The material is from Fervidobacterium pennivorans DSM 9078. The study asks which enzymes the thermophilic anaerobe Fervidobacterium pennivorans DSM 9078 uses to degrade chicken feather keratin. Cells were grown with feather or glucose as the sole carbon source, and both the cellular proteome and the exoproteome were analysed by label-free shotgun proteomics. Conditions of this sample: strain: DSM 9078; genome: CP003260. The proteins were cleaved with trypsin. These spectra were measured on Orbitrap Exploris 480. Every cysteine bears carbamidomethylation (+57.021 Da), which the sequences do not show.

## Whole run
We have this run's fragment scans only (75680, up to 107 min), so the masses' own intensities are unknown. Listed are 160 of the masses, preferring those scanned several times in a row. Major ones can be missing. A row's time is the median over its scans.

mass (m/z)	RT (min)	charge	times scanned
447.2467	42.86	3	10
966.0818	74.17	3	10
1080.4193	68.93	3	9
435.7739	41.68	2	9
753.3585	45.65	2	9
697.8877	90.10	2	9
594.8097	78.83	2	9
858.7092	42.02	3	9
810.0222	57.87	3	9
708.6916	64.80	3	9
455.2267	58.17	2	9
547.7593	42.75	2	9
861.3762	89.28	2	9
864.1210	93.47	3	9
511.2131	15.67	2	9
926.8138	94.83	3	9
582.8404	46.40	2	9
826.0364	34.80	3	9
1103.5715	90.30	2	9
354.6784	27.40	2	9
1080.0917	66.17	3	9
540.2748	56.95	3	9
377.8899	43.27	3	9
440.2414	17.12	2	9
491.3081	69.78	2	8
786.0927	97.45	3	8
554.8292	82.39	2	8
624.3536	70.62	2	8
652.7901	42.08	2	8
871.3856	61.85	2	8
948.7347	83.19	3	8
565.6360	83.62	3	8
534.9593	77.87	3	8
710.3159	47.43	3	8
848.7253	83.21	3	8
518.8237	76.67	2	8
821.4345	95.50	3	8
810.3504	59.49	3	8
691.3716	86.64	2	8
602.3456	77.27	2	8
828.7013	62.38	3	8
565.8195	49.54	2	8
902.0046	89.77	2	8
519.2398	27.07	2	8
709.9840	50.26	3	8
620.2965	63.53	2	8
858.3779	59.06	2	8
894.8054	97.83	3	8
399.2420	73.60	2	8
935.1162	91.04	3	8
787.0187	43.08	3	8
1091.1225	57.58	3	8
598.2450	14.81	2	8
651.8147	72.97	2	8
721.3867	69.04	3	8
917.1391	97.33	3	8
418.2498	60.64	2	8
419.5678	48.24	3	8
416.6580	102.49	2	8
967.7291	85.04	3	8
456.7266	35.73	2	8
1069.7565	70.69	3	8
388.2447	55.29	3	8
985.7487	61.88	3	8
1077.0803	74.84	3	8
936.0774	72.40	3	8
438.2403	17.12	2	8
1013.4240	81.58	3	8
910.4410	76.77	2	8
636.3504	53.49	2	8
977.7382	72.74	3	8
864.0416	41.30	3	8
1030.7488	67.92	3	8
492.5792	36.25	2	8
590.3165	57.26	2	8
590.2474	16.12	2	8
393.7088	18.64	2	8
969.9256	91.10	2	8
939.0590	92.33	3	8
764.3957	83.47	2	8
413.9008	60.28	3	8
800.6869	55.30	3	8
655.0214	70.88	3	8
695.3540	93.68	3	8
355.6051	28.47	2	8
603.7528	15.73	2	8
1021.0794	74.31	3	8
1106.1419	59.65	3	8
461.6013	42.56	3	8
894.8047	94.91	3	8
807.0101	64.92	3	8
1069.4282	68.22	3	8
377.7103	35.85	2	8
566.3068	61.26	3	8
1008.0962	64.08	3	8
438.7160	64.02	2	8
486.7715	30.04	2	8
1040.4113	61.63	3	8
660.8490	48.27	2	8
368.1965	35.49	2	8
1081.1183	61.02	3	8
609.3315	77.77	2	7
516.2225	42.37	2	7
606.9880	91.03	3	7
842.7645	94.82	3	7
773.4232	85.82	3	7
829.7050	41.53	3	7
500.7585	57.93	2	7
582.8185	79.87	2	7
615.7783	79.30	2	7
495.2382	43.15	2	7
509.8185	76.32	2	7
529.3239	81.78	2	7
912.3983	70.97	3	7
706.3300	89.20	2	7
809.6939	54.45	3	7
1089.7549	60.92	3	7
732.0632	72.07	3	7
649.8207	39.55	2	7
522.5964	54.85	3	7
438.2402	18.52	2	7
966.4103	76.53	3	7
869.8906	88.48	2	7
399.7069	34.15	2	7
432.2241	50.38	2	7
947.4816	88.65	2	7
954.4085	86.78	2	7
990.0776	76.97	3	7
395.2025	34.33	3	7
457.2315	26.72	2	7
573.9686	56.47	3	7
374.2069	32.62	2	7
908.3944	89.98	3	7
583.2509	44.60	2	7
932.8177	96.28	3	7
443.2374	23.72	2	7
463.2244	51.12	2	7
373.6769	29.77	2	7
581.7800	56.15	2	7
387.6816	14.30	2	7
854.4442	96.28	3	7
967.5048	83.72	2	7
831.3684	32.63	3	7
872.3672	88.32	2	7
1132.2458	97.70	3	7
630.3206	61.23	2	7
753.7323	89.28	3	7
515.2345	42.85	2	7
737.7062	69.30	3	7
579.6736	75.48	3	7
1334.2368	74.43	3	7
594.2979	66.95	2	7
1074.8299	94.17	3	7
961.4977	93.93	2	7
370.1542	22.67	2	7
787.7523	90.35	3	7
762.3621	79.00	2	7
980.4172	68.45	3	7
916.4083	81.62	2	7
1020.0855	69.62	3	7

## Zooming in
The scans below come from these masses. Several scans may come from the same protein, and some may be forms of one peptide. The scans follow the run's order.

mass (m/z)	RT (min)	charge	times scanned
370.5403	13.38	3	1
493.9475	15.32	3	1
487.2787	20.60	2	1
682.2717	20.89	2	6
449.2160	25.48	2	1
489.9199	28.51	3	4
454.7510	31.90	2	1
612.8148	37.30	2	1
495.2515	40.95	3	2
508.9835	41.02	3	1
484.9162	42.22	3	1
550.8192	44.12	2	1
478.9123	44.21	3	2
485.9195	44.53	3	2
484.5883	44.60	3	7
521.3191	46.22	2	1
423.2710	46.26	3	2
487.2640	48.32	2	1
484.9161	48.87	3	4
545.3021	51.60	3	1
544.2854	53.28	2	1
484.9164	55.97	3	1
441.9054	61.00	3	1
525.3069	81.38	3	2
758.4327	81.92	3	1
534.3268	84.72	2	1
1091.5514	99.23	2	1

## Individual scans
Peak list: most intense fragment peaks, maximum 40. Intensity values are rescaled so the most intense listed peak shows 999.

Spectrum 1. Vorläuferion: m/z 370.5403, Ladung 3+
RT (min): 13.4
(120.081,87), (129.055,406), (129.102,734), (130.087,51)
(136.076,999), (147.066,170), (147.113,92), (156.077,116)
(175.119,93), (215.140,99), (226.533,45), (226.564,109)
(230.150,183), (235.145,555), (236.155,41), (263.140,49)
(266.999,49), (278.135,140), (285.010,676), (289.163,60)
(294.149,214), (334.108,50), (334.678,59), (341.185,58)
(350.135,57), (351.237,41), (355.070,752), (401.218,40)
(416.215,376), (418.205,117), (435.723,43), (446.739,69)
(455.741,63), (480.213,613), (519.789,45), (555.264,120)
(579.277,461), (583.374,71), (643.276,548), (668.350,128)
Candidate: AKEILHENR - strong
Ion assignments: 175.119 y1; 278.135 y4 2+; 289.163 y2; 334.678 y5 2+; 418.205 y3; 446.739 y7-H2O 2+; 455.741 y7 2+; 519.789 y8 2+; 555.264 y4; 668.350 y5

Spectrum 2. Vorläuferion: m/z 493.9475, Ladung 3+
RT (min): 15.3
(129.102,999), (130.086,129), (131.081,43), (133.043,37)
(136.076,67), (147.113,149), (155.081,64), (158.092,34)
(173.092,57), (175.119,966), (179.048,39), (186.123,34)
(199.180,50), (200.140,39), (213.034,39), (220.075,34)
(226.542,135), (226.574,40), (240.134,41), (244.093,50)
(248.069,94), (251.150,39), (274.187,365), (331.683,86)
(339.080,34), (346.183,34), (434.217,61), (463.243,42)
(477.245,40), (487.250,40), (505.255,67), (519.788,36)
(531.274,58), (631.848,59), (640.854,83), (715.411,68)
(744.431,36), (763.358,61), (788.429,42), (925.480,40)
Against scan 1, the neutral mass is about 370.22 Da heavier. Shifted by that mass, divided by the ion's charge: scan 1's y3 to 788.429 (y6 here), y4 to 925.480 (y7 here), y4 2+ to 463.243 (y7 2+ here), y5 2+ to 519.788 (y8 2+ here), y7 2+ to 640.854 (y10 2+ here).
Candidate: AKEILHENRIEK - strong
Ion assignments: 129.102 y1-H2O; 130.086 y1-NH3; 147.113 y1; 200.140 b2; 463.243 y7 2+; 519.788 y8 2+; 631.848 y10-H2O 2+; 640.854 y10 2+; 788.429 y6; 925.480 y7

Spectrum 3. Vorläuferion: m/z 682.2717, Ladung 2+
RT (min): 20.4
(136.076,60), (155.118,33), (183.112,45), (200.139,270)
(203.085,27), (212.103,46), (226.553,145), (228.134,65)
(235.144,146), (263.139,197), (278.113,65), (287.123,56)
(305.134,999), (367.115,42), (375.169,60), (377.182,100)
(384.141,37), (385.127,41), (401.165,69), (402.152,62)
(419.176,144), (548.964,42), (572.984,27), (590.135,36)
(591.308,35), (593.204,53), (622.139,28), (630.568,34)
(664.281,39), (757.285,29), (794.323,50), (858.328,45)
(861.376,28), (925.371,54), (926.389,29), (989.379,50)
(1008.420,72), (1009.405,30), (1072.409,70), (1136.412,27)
Candidate: NIM[Oxidation]MTNMDM[Dioxidation]SK - very weak; else NIM[Oxidation]MTNM[Dioxidation]DMSK - very weak
The peaks do not settle the modification site.
Ion assignments (best match): 200.139 a2; 228.134 b2; 375.169 b3; 757.285 y6; 858.328 y7; 989.379 y8; 1072.409 y9-CH4SO; 1136.412 y9

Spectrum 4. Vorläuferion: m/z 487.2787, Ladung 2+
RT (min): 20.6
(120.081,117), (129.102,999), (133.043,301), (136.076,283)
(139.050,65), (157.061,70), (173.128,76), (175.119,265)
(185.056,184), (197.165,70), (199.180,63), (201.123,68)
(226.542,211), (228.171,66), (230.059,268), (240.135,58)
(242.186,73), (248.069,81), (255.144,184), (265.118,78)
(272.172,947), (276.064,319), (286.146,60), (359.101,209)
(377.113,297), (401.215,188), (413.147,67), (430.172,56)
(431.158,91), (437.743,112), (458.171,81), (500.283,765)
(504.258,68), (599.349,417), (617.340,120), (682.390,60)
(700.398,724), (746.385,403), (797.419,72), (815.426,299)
Candidate: VKELMTPR - very strong
Ion assignments: 175.119 y1; 228.171 b2; 255.144 y2-NH3; 272.172 y2; 437.743 y7 2+; 504.258 y4; 617.340 y5; 746.385 y6
Apparently also in the isolation window: CDTVVEPR (2+, m/z 488.23): 276.064 b2; 377.113 b3; 401.215 y3; 500.283 y4; 599.349 y5; 700.398 y6; 815.426 y7

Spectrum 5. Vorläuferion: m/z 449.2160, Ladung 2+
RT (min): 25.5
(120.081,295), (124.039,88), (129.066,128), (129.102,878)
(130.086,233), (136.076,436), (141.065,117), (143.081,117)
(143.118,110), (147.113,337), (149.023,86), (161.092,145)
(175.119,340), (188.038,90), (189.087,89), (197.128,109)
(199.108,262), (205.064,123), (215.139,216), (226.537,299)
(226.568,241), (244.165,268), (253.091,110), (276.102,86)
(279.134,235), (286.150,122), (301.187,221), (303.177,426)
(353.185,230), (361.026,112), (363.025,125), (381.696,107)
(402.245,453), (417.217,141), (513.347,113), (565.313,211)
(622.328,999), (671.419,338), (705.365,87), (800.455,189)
Candidate: AGM[Oxidation]GYVGAR - very strong
Ion assignments: 129.066 b2; 136.076 Y immonium; 175.119 y1; 276.102 b3; 286.150 y3-NH3; 303.177 y3; 402.245 y4; 417.217 precursor-CH4SO 2+; 565.313 y5; 622.328 y6; 705.365 y7-CH4SO

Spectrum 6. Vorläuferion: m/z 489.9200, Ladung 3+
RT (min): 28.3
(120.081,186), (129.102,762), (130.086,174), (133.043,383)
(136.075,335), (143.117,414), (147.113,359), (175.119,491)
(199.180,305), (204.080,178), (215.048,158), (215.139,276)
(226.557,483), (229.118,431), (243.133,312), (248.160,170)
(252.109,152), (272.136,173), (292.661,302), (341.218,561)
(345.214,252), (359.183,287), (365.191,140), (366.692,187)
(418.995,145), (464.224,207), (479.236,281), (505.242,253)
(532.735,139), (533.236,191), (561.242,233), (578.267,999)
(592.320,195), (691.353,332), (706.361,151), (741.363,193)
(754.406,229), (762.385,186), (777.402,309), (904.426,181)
Candidate: INHNINALNSW[Oxidation]R - moderate
Ion assignments: 175.119 y1; 359.183 y2-H2O; 365.191 b3; 464.224 y3; 479.236 b4; 561.242 y4-NH3; 578.267 y4; 592.320 b5; 691.353 y5; 706.361 b6; 762.385 y6; 777.402 b7

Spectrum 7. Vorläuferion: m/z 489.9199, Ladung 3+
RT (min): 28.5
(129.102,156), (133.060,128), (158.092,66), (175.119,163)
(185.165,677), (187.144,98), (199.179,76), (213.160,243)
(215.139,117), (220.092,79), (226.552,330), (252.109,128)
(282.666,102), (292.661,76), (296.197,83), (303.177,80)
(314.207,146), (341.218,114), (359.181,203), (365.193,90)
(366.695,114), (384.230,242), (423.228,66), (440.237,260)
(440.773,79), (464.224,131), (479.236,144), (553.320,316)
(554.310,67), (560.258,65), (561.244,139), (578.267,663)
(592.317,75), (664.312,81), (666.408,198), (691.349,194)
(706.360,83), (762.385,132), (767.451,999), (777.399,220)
Candidate: INHNINALNSW[Oxidation]R - moderate
Ion assignments: 158.092 y1-NH3; 175.119 y1; 359.181 y2-H2O; 365.193 b3; 464.224 y3; 479.236 b4; 560.258 y4-H2O; 561.244 y4-NH3; 578.267 y4; 592.317 b5; 691.349 y5; 706.360 b6; 762.385 y6; 777.399 b7

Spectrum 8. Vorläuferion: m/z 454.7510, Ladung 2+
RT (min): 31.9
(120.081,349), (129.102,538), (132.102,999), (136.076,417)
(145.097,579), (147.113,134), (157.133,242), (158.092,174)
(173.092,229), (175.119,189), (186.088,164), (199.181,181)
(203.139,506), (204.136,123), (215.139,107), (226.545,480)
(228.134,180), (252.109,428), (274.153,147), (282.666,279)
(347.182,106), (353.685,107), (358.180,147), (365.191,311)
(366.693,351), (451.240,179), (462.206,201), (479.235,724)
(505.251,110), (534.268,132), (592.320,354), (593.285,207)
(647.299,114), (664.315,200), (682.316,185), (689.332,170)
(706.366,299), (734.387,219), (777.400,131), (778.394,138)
Candidate: INHNINAL - very strong
Ion assignments: 132.102 y1; 203.139 y2; 228.134 b2; 347.182 b3-H2O; 353.685 b6 2+; 365.191 b3; 451.240 a4; 462.206 b4-NH3; 479.235 b4; 592.320 b5; 689.332 b6-NH3; 706.366 b6; 777.400 b7

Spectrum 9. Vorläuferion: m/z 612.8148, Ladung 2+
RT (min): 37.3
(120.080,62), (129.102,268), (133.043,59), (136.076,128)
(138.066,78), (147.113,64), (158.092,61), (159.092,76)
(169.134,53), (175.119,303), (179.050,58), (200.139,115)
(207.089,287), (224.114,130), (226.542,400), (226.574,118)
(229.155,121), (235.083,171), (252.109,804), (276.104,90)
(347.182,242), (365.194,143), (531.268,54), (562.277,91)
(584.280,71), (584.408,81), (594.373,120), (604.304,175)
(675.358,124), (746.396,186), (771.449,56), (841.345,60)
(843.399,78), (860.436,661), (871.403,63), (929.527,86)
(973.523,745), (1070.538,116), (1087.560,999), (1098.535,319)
Candidate: HNINALNSWR - very strong
Ion assignments: 158.092 y1-NH3; 159.092 W immonium; 175.119 y1; 224.114 a2; 235.083 b2-NH3; 252.109 b2; 347.182 b3-H2O; 365.194 b3; 562.277 y4; 604.304 precursor-NH3 2+; 675.358 y5; 746.396 y6; 860.436 y7; 973.523 y8; 1070.538 y9-NH3; 1087.560 y9

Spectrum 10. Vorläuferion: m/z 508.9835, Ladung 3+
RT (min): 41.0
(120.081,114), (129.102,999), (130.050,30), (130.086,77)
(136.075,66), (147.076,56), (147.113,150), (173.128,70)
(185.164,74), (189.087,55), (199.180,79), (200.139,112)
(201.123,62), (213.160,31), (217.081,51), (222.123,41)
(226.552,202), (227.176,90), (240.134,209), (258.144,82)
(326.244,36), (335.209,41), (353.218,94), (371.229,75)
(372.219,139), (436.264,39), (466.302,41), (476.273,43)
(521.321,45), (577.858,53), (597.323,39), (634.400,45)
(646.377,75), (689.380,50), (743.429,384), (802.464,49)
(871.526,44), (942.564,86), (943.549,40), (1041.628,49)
Candidate: EKLIVAKPGISLEK - very strong
Ion assignments: 129.102 y1-H2O; 130.086 y1-NH3; 147.113 y1; 173.128 internal-IS-CO; 185.164 internal-IV-CO; 199.180 internal-LI-CO; 200.139 internal-AK; 201.123 internal-IS; 213.160 internal-IV; 227.176 internal-LI; 240.134 b2-H2O; 258.144 b2; 326.244 internal-LIV; 353.218 b3-H2O; 371.229 b3; 372.219 y7 2+; 436.264 y8 2+; 466.302 b4-H2O; 476.273 y4; 521.321 y10 2+; 577.858 y11 2+; 597.323 internal-PGISLE; 634.400 y12 2+; 646.377 y6; 743.429 y7; 871.526 y8; 942.564 y9; 1041.628 y10

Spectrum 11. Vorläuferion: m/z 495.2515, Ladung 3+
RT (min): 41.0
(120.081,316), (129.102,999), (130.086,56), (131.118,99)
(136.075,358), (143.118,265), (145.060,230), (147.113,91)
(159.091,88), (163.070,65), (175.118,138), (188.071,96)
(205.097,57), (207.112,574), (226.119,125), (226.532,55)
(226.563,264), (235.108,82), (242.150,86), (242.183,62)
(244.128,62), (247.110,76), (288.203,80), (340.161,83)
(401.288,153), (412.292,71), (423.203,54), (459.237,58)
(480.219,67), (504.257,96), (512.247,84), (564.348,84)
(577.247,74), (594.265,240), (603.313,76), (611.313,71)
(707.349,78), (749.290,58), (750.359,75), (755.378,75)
Candidate: INHNINALNSW[Dioxidation]R - weak
Ion assignments: 159.091 W immonium; 175.118 y1; 480.219 y3; 577.247 y4-NH3; 594.265 y4; 707.349 y5

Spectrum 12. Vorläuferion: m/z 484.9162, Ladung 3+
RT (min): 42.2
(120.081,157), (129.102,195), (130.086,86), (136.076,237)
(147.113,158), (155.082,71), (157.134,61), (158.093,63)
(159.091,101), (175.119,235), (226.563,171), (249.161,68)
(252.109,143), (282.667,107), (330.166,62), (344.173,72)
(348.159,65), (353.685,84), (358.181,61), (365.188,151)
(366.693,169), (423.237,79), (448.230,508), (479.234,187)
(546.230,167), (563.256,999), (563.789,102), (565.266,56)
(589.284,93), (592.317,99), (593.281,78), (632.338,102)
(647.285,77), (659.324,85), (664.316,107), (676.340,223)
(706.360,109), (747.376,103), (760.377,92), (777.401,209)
Compared with scan 8, this peptide measures about 544.24 Da heavier. Shared peaks include scan 8's b3, b4, b5, b6, b6 2+ and b7. Shifted by that mass: scan 8's y1 to 676.340 (y5 here), y2 to 747.376 (y6 here).
Candidate: INHNINALN[Deamidated]SWR - very strong
Ion assignments: 158.093 y1-NH3; 159.091 W immonium; 175.119 y1; 252.109 internal-NH; 344.173 y2-NH3; 353.685 b6 2+; 365.188 b3; 448.230 y3; 479.234 b4; 546.230 y4-NH3; 563.256 y4; 592.317 b5; 676.340 y5; 706.360 b6; 747.376 y6; 760.377 b7-NH3; 777.401 b7

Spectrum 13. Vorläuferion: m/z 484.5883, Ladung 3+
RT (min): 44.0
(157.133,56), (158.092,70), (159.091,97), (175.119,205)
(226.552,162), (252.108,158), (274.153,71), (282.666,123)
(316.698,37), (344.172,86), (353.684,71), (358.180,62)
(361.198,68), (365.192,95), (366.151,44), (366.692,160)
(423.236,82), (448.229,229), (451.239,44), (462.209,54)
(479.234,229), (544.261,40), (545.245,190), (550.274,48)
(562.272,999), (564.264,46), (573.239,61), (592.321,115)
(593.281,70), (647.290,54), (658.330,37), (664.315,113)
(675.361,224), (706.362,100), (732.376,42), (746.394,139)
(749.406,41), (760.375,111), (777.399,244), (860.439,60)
Against scan 12, the neutral mass is about 0.98 Da lighter. The peaks in common include scan 12's b3, b4, b5, b6, b6 2+, b7, y1 and y3. Moved by the same mass: scan 12's y4 to 562.272, y5 to 675.361, y6 to 746.394.
Candidate: INHNINALNSWR - very strong
Ion assignments: 158.092 y1-NH3; 159.091 W immonium; 175.119 y1; 252.108 internal-NH; 344.172 y2-NH3; 353.684 b6 2+; 361.198 y2; 365.192 b3; 366.151 internal-NHN; 448.229 y3; 451.239 a4; 462.209 b4-NH3; 479.234 b4; 544.261 y4-H2O; 545.245 y4-NH3; 562.272 y4; 592.321 b5; 658.330 y5-NH3; 675.361 y5; 706.362 b6; 746.394 y6; 749.406 a7; 760.375 b7-NH3; 777.399 b7; 860.439 y7

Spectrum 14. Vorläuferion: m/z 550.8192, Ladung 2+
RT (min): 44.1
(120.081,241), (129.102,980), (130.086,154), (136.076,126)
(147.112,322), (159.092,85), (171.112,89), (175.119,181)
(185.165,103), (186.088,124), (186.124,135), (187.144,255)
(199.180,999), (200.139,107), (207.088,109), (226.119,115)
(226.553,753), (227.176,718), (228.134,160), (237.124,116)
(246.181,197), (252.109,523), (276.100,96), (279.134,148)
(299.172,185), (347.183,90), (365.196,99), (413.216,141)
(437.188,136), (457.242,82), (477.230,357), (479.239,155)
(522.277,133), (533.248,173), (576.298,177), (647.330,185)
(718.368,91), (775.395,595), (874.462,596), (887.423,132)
Candidate: LLVGAAVGTGKD - very strong
Ion assignments: 199.180 a2; 227.176 b2; 228.134 internal-VGA; 299.172 internal-VGAA; 477.230 y5; 576.298 y6; 647.330 y7; 718.368 y8; 775.395 y9; 874.462 y10

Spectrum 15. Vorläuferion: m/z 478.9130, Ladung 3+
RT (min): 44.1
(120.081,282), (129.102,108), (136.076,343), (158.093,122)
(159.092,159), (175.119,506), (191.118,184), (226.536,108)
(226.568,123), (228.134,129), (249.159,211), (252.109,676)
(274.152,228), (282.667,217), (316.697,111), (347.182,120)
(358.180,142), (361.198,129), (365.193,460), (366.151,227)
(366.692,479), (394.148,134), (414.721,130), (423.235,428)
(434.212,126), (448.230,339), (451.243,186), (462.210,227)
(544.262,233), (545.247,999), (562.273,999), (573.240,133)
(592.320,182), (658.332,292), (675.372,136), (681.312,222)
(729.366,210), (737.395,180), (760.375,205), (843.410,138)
Candidate: INHNINALN[Ammonia-loss]SWR - weak; else INHNIN[Ammonia-loss]ALNSWR - very weak
The peaks do not settle the modification site.
Ion assignments (best match): 158.093 y1-NH3; 159.092 W immonium; 175.119 y1; 228.134 b2; 347.182 b3-H2O; 361.198 y2; 365.193 b3; 366.151 internal-NHN; 448.230 y3; 462.210 b4-NH3; 545.247 y4; 592.320 b5; 658.332 y5; 729.366 y6; 760.375 b7-NH3; 843.410 y7

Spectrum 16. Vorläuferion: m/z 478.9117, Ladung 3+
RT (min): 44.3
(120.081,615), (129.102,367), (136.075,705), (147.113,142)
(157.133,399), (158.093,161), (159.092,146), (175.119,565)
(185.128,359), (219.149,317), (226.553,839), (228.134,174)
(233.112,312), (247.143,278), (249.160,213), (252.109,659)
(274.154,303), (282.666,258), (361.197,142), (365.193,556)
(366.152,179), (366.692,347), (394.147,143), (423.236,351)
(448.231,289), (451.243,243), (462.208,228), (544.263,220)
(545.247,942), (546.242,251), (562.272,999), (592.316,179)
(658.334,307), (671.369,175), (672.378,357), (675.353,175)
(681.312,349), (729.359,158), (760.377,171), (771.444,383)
Candidate: no confident match

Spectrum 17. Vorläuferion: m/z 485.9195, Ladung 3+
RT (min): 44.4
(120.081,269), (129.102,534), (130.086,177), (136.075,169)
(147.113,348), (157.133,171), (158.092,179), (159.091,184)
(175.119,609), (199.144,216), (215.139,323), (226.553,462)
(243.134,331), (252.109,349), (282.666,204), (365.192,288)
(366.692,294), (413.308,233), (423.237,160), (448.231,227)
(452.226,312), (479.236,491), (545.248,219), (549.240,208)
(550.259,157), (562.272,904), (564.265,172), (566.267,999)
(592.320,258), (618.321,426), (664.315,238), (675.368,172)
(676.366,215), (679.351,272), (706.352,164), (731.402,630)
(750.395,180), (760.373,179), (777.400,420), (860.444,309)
Against scan 13, this peptide measures about 3.99 Da heavier. The peaks in common include that scan's b3, b4, b5, b7 and y1. Shifted by that mass: scan 13's y3 to 452.226, y4 to 566.267, y5 to 679.351, y6 to 750.395.
Candidate: INHNINALNSW[Trp->Kynurenin]R - strong
Ion assignments: 158.092 y1-NH3; 159.091 W immonium; 175.119 y1; 365.192 b3; 366.692 y6-H2O 2+; 452.226 y3; 479.236 b4; 549.240 y4-NH3; 566.267 y4; 592.320 b5; 679.351 y5; 750.395 y6; 760.373 b7-NH3; 777.400 b7

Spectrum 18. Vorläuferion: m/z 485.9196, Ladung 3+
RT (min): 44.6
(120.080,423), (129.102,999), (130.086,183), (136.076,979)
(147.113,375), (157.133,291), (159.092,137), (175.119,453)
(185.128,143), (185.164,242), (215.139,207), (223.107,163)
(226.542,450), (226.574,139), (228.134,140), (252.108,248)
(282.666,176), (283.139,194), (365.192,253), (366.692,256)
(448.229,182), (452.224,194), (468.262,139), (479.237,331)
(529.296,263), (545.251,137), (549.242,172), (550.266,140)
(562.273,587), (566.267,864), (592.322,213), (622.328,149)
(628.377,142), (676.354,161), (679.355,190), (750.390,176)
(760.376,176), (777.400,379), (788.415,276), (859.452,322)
The same precursor as scan 17 and at about the same time. Recurring here: that scan's b4, b5, b7, y1, y3, y4, y5 and y6.
Candidate: INHNINALNSW[Trp->Kynurenin]R - strong
Ion assignments: 159.092 W immonium; 175.119 y1; 228.134 b2; 365.192 b3; 366.692 y6-H2O 2+; 452.224 y3; 479.237 b4; 549.242 y4-NH3; 566.267 y4; 592.322 b5; 679.355 y5; 750.390 y6; 760.376 b7-NH3; 777.400 b7

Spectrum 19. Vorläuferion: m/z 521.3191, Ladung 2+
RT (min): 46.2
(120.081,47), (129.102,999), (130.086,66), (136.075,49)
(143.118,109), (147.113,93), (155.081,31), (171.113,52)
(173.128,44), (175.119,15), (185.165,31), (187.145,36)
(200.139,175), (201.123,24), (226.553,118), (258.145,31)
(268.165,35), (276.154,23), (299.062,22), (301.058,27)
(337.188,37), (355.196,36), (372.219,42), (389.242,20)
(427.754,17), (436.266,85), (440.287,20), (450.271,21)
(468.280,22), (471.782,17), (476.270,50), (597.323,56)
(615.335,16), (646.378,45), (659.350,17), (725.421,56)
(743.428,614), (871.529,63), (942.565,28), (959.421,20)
Against scan 10, this peptide measures about 483.31 Da lighter. Recurring here: scan 10's y1, y4, y6, y7, y7 2+, y8, y8 2+ and y9.
Candidate: VAKPGISLEK - very strong
Ion assignments: 129.102 y1-H2O; 130.086 y1-NH3; 143.118 a2; 147.113 y1; 155.081 internal-PG; 171.113 b2; 173.128 internal-IS-CO; 200.139 internal-AK; 201.123 internal-IS; 258.145 y2-H2O; 268.165 internal-PGI; 276.154 y2; 355.196 internal-PGIS; 372.219 y7 2+; 389.242 y3; 427.754 y8-NH3 2+; 436.266 y8 2+; 468.280 internal-PGISL; 471.782 y9 2+; 476.270 y4; 597.323 internal-PGISLE; 646.378 y6; 725.421 y7-H2O; 743.428 y7; 871.529 y8; 942.565 y9

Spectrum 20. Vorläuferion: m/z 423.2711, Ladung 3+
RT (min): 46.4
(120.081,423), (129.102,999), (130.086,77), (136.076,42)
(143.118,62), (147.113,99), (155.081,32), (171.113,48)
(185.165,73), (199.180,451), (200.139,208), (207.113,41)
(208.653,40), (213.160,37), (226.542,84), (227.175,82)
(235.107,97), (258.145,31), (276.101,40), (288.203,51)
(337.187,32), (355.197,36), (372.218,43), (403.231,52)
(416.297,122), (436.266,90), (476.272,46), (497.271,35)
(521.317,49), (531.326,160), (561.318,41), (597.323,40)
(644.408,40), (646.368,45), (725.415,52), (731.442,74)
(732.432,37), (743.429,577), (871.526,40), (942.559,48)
Against scan 19, this peptide measures about 226.17 Da heavier. Shared peaks include scan 19's y1, y4, y7, y7 2+, y8, y8 2+ and y9.
Candidate: LIVAKPGISLEK - very strong
Ion assignments: 129.102 y1-H2O; 130.086 y1-NH3; 147.113 y1; 199.180 a2; 227.175 b2; 258.145 y2-H2O; 355.197 internal-PGIS; 372.218 y7 2+; 436.266 y8 2+; 476.272 y4; 521.317 y10 2+; 597.323 internal-PGISLE; 725.415 y7-H2O; 743.429 y7; 871.526 y8; 942.559 y9

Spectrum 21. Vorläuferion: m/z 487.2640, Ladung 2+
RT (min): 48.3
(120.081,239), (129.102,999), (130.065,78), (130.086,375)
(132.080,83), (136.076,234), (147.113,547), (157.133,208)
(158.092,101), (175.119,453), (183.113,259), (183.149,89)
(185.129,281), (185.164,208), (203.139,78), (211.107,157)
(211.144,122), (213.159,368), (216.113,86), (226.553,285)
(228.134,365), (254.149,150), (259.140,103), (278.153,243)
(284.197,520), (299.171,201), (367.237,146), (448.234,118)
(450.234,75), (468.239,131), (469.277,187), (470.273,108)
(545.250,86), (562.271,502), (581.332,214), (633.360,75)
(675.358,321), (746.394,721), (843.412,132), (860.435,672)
Compared with scan 9, the neutral mass is about 251.10 Da lighter. The peaks in common include scan 9's y1, y4, y5, y6 and y7.
Candidate: INALNSWR - very strong
Ion assignments: 158.092 y1-NH3; 175.119 y1; 211.107 b2-NH3; 228.134 b2; 299.171 b3; 448.234 y3; 545.250 y4-NH3; 562.271 y4; 675.358 y5; 746.394 y6; 843.412 y7-NH3; 860.435 y7

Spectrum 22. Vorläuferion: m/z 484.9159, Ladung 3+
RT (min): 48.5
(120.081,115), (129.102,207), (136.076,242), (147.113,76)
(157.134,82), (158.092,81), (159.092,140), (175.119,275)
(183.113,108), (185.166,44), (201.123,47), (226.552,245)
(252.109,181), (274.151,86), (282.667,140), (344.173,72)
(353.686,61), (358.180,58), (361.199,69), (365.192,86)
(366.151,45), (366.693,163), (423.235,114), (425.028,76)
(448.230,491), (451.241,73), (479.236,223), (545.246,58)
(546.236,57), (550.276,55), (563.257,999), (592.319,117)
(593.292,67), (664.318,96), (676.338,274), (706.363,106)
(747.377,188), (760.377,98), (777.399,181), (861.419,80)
The same precursor as scan 12, but 6 min later. Recurring here: that scan's b6, b6 2+, b7, y1, y3, y4, y5 and y6.
Candidate: INHNINALN[Deamidated]SWR - very strong
Ion assignments: 158.092 y1-NH3; 159.092 W immonium; 175.119 y1; 252.109 internal-NH; 344.173 y2-NH3; 353.686 b6 2+; 361.199 y2; 365.192 b3; 366.151 internal-NHN; 448.230 y3; 451.241 a4; 479.236 b4; 545.246 y4-H2O; 563.257 y4; 592.319 b5; 676.338 y5; 706.363 b6; 747.377 y6; 760.377 b7-NH3; 777.399 b7; 861.419 y7

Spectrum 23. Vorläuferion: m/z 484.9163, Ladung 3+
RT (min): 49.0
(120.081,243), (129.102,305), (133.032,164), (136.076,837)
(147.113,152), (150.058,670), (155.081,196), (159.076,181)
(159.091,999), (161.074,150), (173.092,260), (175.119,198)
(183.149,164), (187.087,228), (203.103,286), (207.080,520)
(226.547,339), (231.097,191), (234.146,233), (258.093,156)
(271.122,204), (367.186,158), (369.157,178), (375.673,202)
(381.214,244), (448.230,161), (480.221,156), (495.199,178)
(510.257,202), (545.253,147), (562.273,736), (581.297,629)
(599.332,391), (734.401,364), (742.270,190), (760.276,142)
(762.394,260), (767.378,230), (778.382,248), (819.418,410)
Candidate: INHN[Deamidated]INALNSWR - weak; else IN[Deamidated]HNINALNSWR - very weak
The peaks do not settle the modification site.
Ion assignments (best match): 159.091 W immonium; 175.119 y1; 448.230 y3; 480.221 b4; 562.273 y4; 778.382 b7

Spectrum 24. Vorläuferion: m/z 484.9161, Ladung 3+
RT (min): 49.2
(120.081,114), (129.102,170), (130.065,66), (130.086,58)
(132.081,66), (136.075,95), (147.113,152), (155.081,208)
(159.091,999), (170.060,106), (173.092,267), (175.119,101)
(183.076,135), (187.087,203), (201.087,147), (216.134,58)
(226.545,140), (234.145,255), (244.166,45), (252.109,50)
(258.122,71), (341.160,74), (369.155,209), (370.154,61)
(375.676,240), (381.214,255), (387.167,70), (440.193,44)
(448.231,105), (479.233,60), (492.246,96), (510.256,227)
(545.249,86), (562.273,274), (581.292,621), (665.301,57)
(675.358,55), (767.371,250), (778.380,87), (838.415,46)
Same precursor as scan 12, but 7 min later. A modification may sit on another residue here, which would move the fragments between the two sites. Recurring here: that scan's b4, y1 and y3.
Candidate: INHNIN[Deamidated]ALNSWR - moderate; else IN[Deamidated]HNINALNSWR - very weak; else INHN[Deamidated]INALNSWR - very weak
The peaks do not settle the modification site.
Ion assignments (best match): 159.091 W immonium; 175.119 y1; 448.231 y3; 479.233 b4; 545.249 y4-NH3; 562.273 y4; 675.358 y5; 778.380 b7

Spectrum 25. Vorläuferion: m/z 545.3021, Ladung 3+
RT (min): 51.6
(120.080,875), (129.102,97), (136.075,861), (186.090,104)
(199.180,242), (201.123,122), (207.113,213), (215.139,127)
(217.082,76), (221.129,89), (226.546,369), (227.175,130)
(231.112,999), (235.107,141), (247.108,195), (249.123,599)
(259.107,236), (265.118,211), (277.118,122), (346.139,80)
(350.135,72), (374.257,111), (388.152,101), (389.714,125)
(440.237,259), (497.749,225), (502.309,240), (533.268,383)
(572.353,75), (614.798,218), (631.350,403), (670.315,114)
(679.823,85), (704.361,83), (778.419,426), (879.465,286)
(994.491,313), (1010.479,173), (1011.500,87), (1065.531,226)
Candidate: LLVGAAVGTGKDTFER - weak
Ion assignments: 120.080 F immonium; 199.180 a2; 227.175 b2; 704.361 y14 2+; 1010.479 y9

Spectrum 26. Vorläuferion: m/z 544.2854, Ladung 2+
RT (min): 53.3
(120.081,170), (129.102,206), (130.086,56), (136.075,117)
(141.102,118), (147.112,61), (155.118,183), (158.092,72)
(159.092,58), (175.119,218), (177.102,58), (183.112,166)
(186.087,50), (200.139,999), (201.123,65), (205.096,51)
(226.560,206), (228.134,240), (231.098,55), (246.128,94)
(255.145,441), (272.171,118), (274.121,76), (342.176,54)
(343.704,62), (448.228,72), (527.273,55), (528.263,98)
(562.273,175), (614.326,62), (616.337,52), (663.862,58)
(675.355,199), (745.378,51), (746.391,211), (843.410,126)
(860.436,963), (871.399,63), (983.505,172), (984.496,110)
Against scan 21, this peptide measures about 114.04 Da heavier. Recurring here: scan 21's y1, y3, y4, y5, y6 and y7. Shifted by that mass: scan 21's b2 to 342.176 (b3 here).
Candidate: NINALNSWR - very strong
Ion assignments: 158.092 y1-NH3; 159.092 W immonium; 175.119 y1; 186.087 internal-NA; 200.139 a2; 228.134 b2; 342.176 b3; 448.228 y3; 562.273 y4; 675.355 y5; 746.391 y6; 843.410 y7-NH3; 860.436 y7

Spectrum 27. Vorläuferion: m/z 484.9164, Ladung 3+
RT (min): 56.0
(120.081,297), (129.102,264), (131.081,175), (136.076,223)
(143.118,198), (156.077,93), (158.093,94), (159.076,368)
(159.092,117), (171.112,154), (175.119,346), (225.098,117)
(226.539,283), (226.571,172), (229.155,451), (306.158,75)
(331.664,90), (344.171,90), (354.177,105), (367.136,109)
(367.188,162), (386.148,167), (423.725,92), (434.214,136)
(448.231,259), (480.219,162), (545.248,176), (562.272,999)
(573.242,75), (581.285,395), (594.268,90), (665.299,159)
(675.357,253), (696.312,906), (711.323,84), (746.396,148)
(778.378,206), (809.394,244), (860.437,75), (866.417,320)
Relative to scan 13, the neutral mass is about 0.98 Da heavier. Recurring here: scan 13's y1, y3, y4, y5, y6 and y7. Shifted by that mass, divided by the ion's charge: scan 13's b4 to 480.219, b6 2+ to 354.177, b7 to 778.378.
Candidate: INHN[Deamidated]INALNSWR - weak; else IN[Deamidated]HNINALNSWR - weak
The peaks do not settle the modification site.
Ion assignments (best match): 158.093 y1-NH3; 159.092 W immonium; 175.119 y1; 344.171 y2-NH3; 354.177 b6 2+; 367.136 internal-NHN[Deamidated]; 448.231 y3; 480.219 b4; 545.248 y4-NH3; 562.272 y4; 675.357 y5; 746.396 y6; 778.378 b7; 860.437 y7

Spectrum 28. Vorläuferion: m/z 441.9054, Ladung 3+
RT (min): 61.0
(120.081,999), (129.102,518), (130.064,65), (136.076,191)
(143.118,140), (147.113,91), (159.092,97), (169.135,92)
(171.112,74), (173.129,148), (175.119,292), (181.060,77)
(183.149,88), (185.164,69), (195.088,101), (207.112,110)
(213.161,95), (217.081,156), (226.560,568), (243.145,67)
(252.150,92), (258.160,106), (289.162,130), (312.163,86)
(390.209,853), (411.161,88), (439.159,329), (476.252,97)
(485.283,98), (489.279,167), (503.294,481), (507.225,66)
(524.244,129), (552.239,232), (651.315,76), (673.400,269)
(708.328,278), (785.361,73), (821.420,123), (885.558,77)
Candidate: DEGHLVGLLTNR - very strong
Ion assignments: 143.118 internal-GL-CO; 171.112 internal-GL; 175.119 y1; 185.164 internal-LV-CO; 195.088 internal-GH; 213.161 internal-LV; 217.081 a2; 243.145 y4-H2O 2+; 252.150 y4 2+; 289.162 y2; 390.209 y3; 411.161 a4; 439.159 b4; 485.283 y4-H2O; 503.294 y4; 524.244 a5; 552.239 b5; 651.315 b6; 673.400 y6; 708.328 b7; 821.420 b8; 885.558 y8

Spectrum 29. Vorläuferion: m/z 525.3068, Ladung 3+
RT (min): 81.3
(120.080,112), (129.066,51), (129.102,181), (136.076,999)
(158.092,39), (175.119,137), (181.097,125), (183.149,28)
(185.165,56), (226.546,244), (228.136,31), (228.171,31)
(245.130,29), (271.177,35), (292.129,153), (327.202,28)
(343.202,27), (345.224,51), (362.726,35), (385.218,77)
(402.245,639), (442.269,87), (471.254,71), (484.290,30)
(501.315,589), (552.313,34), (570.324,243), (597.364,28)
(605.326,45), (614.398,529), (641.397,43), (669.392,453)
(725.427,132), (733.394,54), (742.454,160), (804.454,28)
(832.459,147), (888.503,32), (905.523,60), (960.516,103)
Candidate: GAVKDVVYQLVGGLR - very strong
Ion assignments: 129.066 b2; 136.076 Y immonium; 158.092 y1-NH3; 175.119 y1; 228.136 b3; 228.171 internal-VK; 271.177 y2-NH3; 292.129 internal-YQ; 327.202 internal-LVGG; 345.224 y3; 385.218 y4-NH3; 402.245 y4; 442.269 internal-VKDV; 471.254 b5; 484.290 y5-NH3; 501.315 y5; 552.313 b6-H2O; 570.324 b6; 614.398 y6; 641.397 a7; 669.392 b7; 725.427 y7-NH3; 742.454 y7; 832.459 b8; 888.503 y8-NH3; 905.523 y8; 960.516 b9

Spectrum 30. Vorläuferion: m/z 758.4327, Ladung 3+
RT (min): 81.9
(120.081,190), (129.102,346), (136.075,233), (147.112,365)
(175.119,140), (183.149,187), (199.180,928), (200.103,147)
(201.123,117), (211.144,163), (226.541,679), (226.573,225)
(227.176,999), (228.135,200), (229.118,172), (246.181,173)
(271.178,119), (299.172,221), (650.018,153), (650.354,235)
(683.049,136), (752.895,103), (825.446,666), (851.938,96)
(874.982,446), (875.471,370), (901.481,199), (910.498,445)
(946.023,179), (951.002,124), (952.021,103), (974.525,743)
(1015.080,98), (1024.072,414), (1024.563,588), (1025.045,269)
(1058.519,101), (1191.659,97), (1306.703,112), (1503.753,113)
Candidate: LLVGAAVGTGKDTFERVEALVK - strong
Ion assignments: 120.081 F immonium; 129.102 y1-H2O; 147.112 y1; 199.180 a2; 200.103 internal-GAA; 201.123 internal-VE-CO; 227.176 b2; 228.135 internal-VGA; 229.118 internal-VE; 246.181 y2; 299.172 internal-VGAA; 650.018 y19 3+; 650.354 y19 3+ isotope; 825.446 y15 2+; 874.982 y16 2+; 901.481 y17-H2O 2+; 910.498 y17 2+; 946.023 y18 2+; 974.525 y19 2+; 1024.072 y20 2+; 1191.659 y10; 1306.703 y11

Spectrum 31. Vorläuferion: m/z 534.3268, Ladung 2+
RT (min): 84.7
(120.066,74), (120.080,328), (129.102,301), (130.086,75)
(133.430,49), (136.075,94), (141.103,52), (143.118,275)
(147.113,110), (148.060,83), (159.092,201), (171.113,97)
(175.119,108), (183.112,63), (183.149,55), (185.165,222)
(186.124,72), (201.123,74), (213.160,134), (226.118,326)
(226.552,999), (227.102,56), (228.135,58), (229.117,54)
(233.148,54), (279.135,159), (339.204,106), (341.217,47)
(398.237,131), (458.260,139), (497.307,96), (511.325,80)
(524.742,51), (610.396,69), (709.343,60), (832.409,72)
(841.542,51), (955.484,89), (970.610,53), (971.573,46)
Candidate: IVAGIGVPQLT - strong
Ion assignments: 120.066 y1; 185.165 a2; 213.160 b2; 233.148 y2; 341.217 b4; 458.260 y4; 511.325 b6; 610.396 b7

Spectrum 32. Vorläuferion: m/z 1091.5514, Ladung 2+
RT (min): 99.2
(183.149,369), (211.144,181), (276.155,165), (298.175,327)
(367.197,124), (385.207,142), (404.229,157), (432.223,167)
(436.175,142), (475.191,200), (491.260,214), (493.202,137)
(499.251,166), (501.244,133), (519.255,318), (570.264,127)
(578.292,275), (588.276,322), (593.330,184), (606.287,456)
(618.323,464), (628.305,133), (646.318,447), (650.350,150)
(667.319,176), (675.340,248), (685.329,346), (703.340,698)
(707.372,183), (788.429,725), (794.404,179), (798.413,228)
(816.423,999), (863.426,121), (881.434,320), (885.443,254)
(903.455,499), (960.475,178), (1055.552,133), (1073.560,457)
Candidate: not identified

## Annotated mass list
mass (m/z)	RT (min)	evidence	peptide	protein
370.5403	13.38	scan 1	AKEILHENR	guaB
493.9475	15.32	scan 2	AKEILHENRIEK	guaB
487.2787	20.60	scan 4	VKELMTPR	guaB
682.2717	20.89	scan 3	NIM[Oxidation]MTNMDM[Dioxidation]SK (only a guess)	Flagellin (H9UEF6), if the peptide is right
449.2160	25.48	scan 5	AGM[Oxidation]GYVGAR	guaB
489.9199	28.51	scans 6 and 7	INHNINALNSW[Oxidation]R (uncertain)	Flagellin (H9UEF6), if the peptide is right
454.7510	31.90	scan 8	INHNINAL	Flagellin (H9UEF6)
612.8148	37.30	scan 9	HNINALNSWR	Flagellin (H9UEF6)
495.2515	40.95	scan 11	INHNINALNSW[Dioxidation]R (only a guess)	Flagellin (H9UEF6), if the peptide is right
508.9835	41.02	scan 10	EKLIVAKPGISLEK	guaB
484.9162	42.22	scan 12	INHNINALN[Deamidated]SWR	Flagellin (H9UEF6)
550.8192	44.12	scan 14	LLVGAAVGTGKD	guaB
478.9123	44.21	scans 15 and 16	INHNINALN[Ammonia-loss]SWR (only a guess)	Flagellin (H9UEF6), if the peptide is right
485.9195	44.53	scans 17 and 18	INHNINALNSW[Trp->Kynurenin]R	Flagellin (H9UEF6)
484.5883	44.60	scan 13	INHNINALNSWR	Flagellin (H9UEF6)
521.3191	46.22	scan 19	VAKPGISLEK	guaB
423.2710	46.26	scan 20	LIVAKPGISLEK	guaB
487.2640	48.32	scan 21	INALNSWR	Flagellin (H9UEF6)
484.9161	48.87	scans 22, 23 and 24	INHNINALN[Deamidated]SWR	Flagellin (H9UEF6)
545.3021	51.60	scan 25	LLVGAAVGTGKDTFER (uncertain)	guaB, if the peptide is right
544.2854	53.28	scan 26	NINALNSWR	Flagellin (H9UEF6)
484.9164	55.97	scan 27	INHN[Deamidated]INALNSWR (site uncertain)	Flagellin (H9UEF6)
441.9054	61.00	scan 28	DEGHLVGLLTNR	guaB
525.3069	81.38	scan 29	GAVKDVVYQLVGGLR	guaB
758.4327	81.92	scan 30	LLVGAAVGTGKDTFERVEALVK	guaB
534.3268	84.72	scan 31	IVAGIGVPQLT	guaB
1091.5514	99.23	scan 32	unknown	-

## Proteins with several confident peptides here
- Scans 1, 2, 4, 5, 10, 14, 19, 20, 28, 29, 30 and 31: 12 peptides of Inosine-5'-monophosphate dehydrogenase (guaB, H9UAF1). These scans cover residues 144-155, 167-200, 236-257, 327-337 and 441-464 of its 504 residues. Scan 25 may belong here too.
- Scans 8, 9, 12, 13, 17, 18, 21, 22, 24, 26 and 27: 5 peptides of Flagellin (Ferpe_1849, H9UEF6). These scans cover residues 3-14 of its 388 residues. Scans 3, 6, 7, 11, 15 and 23 may belong here too.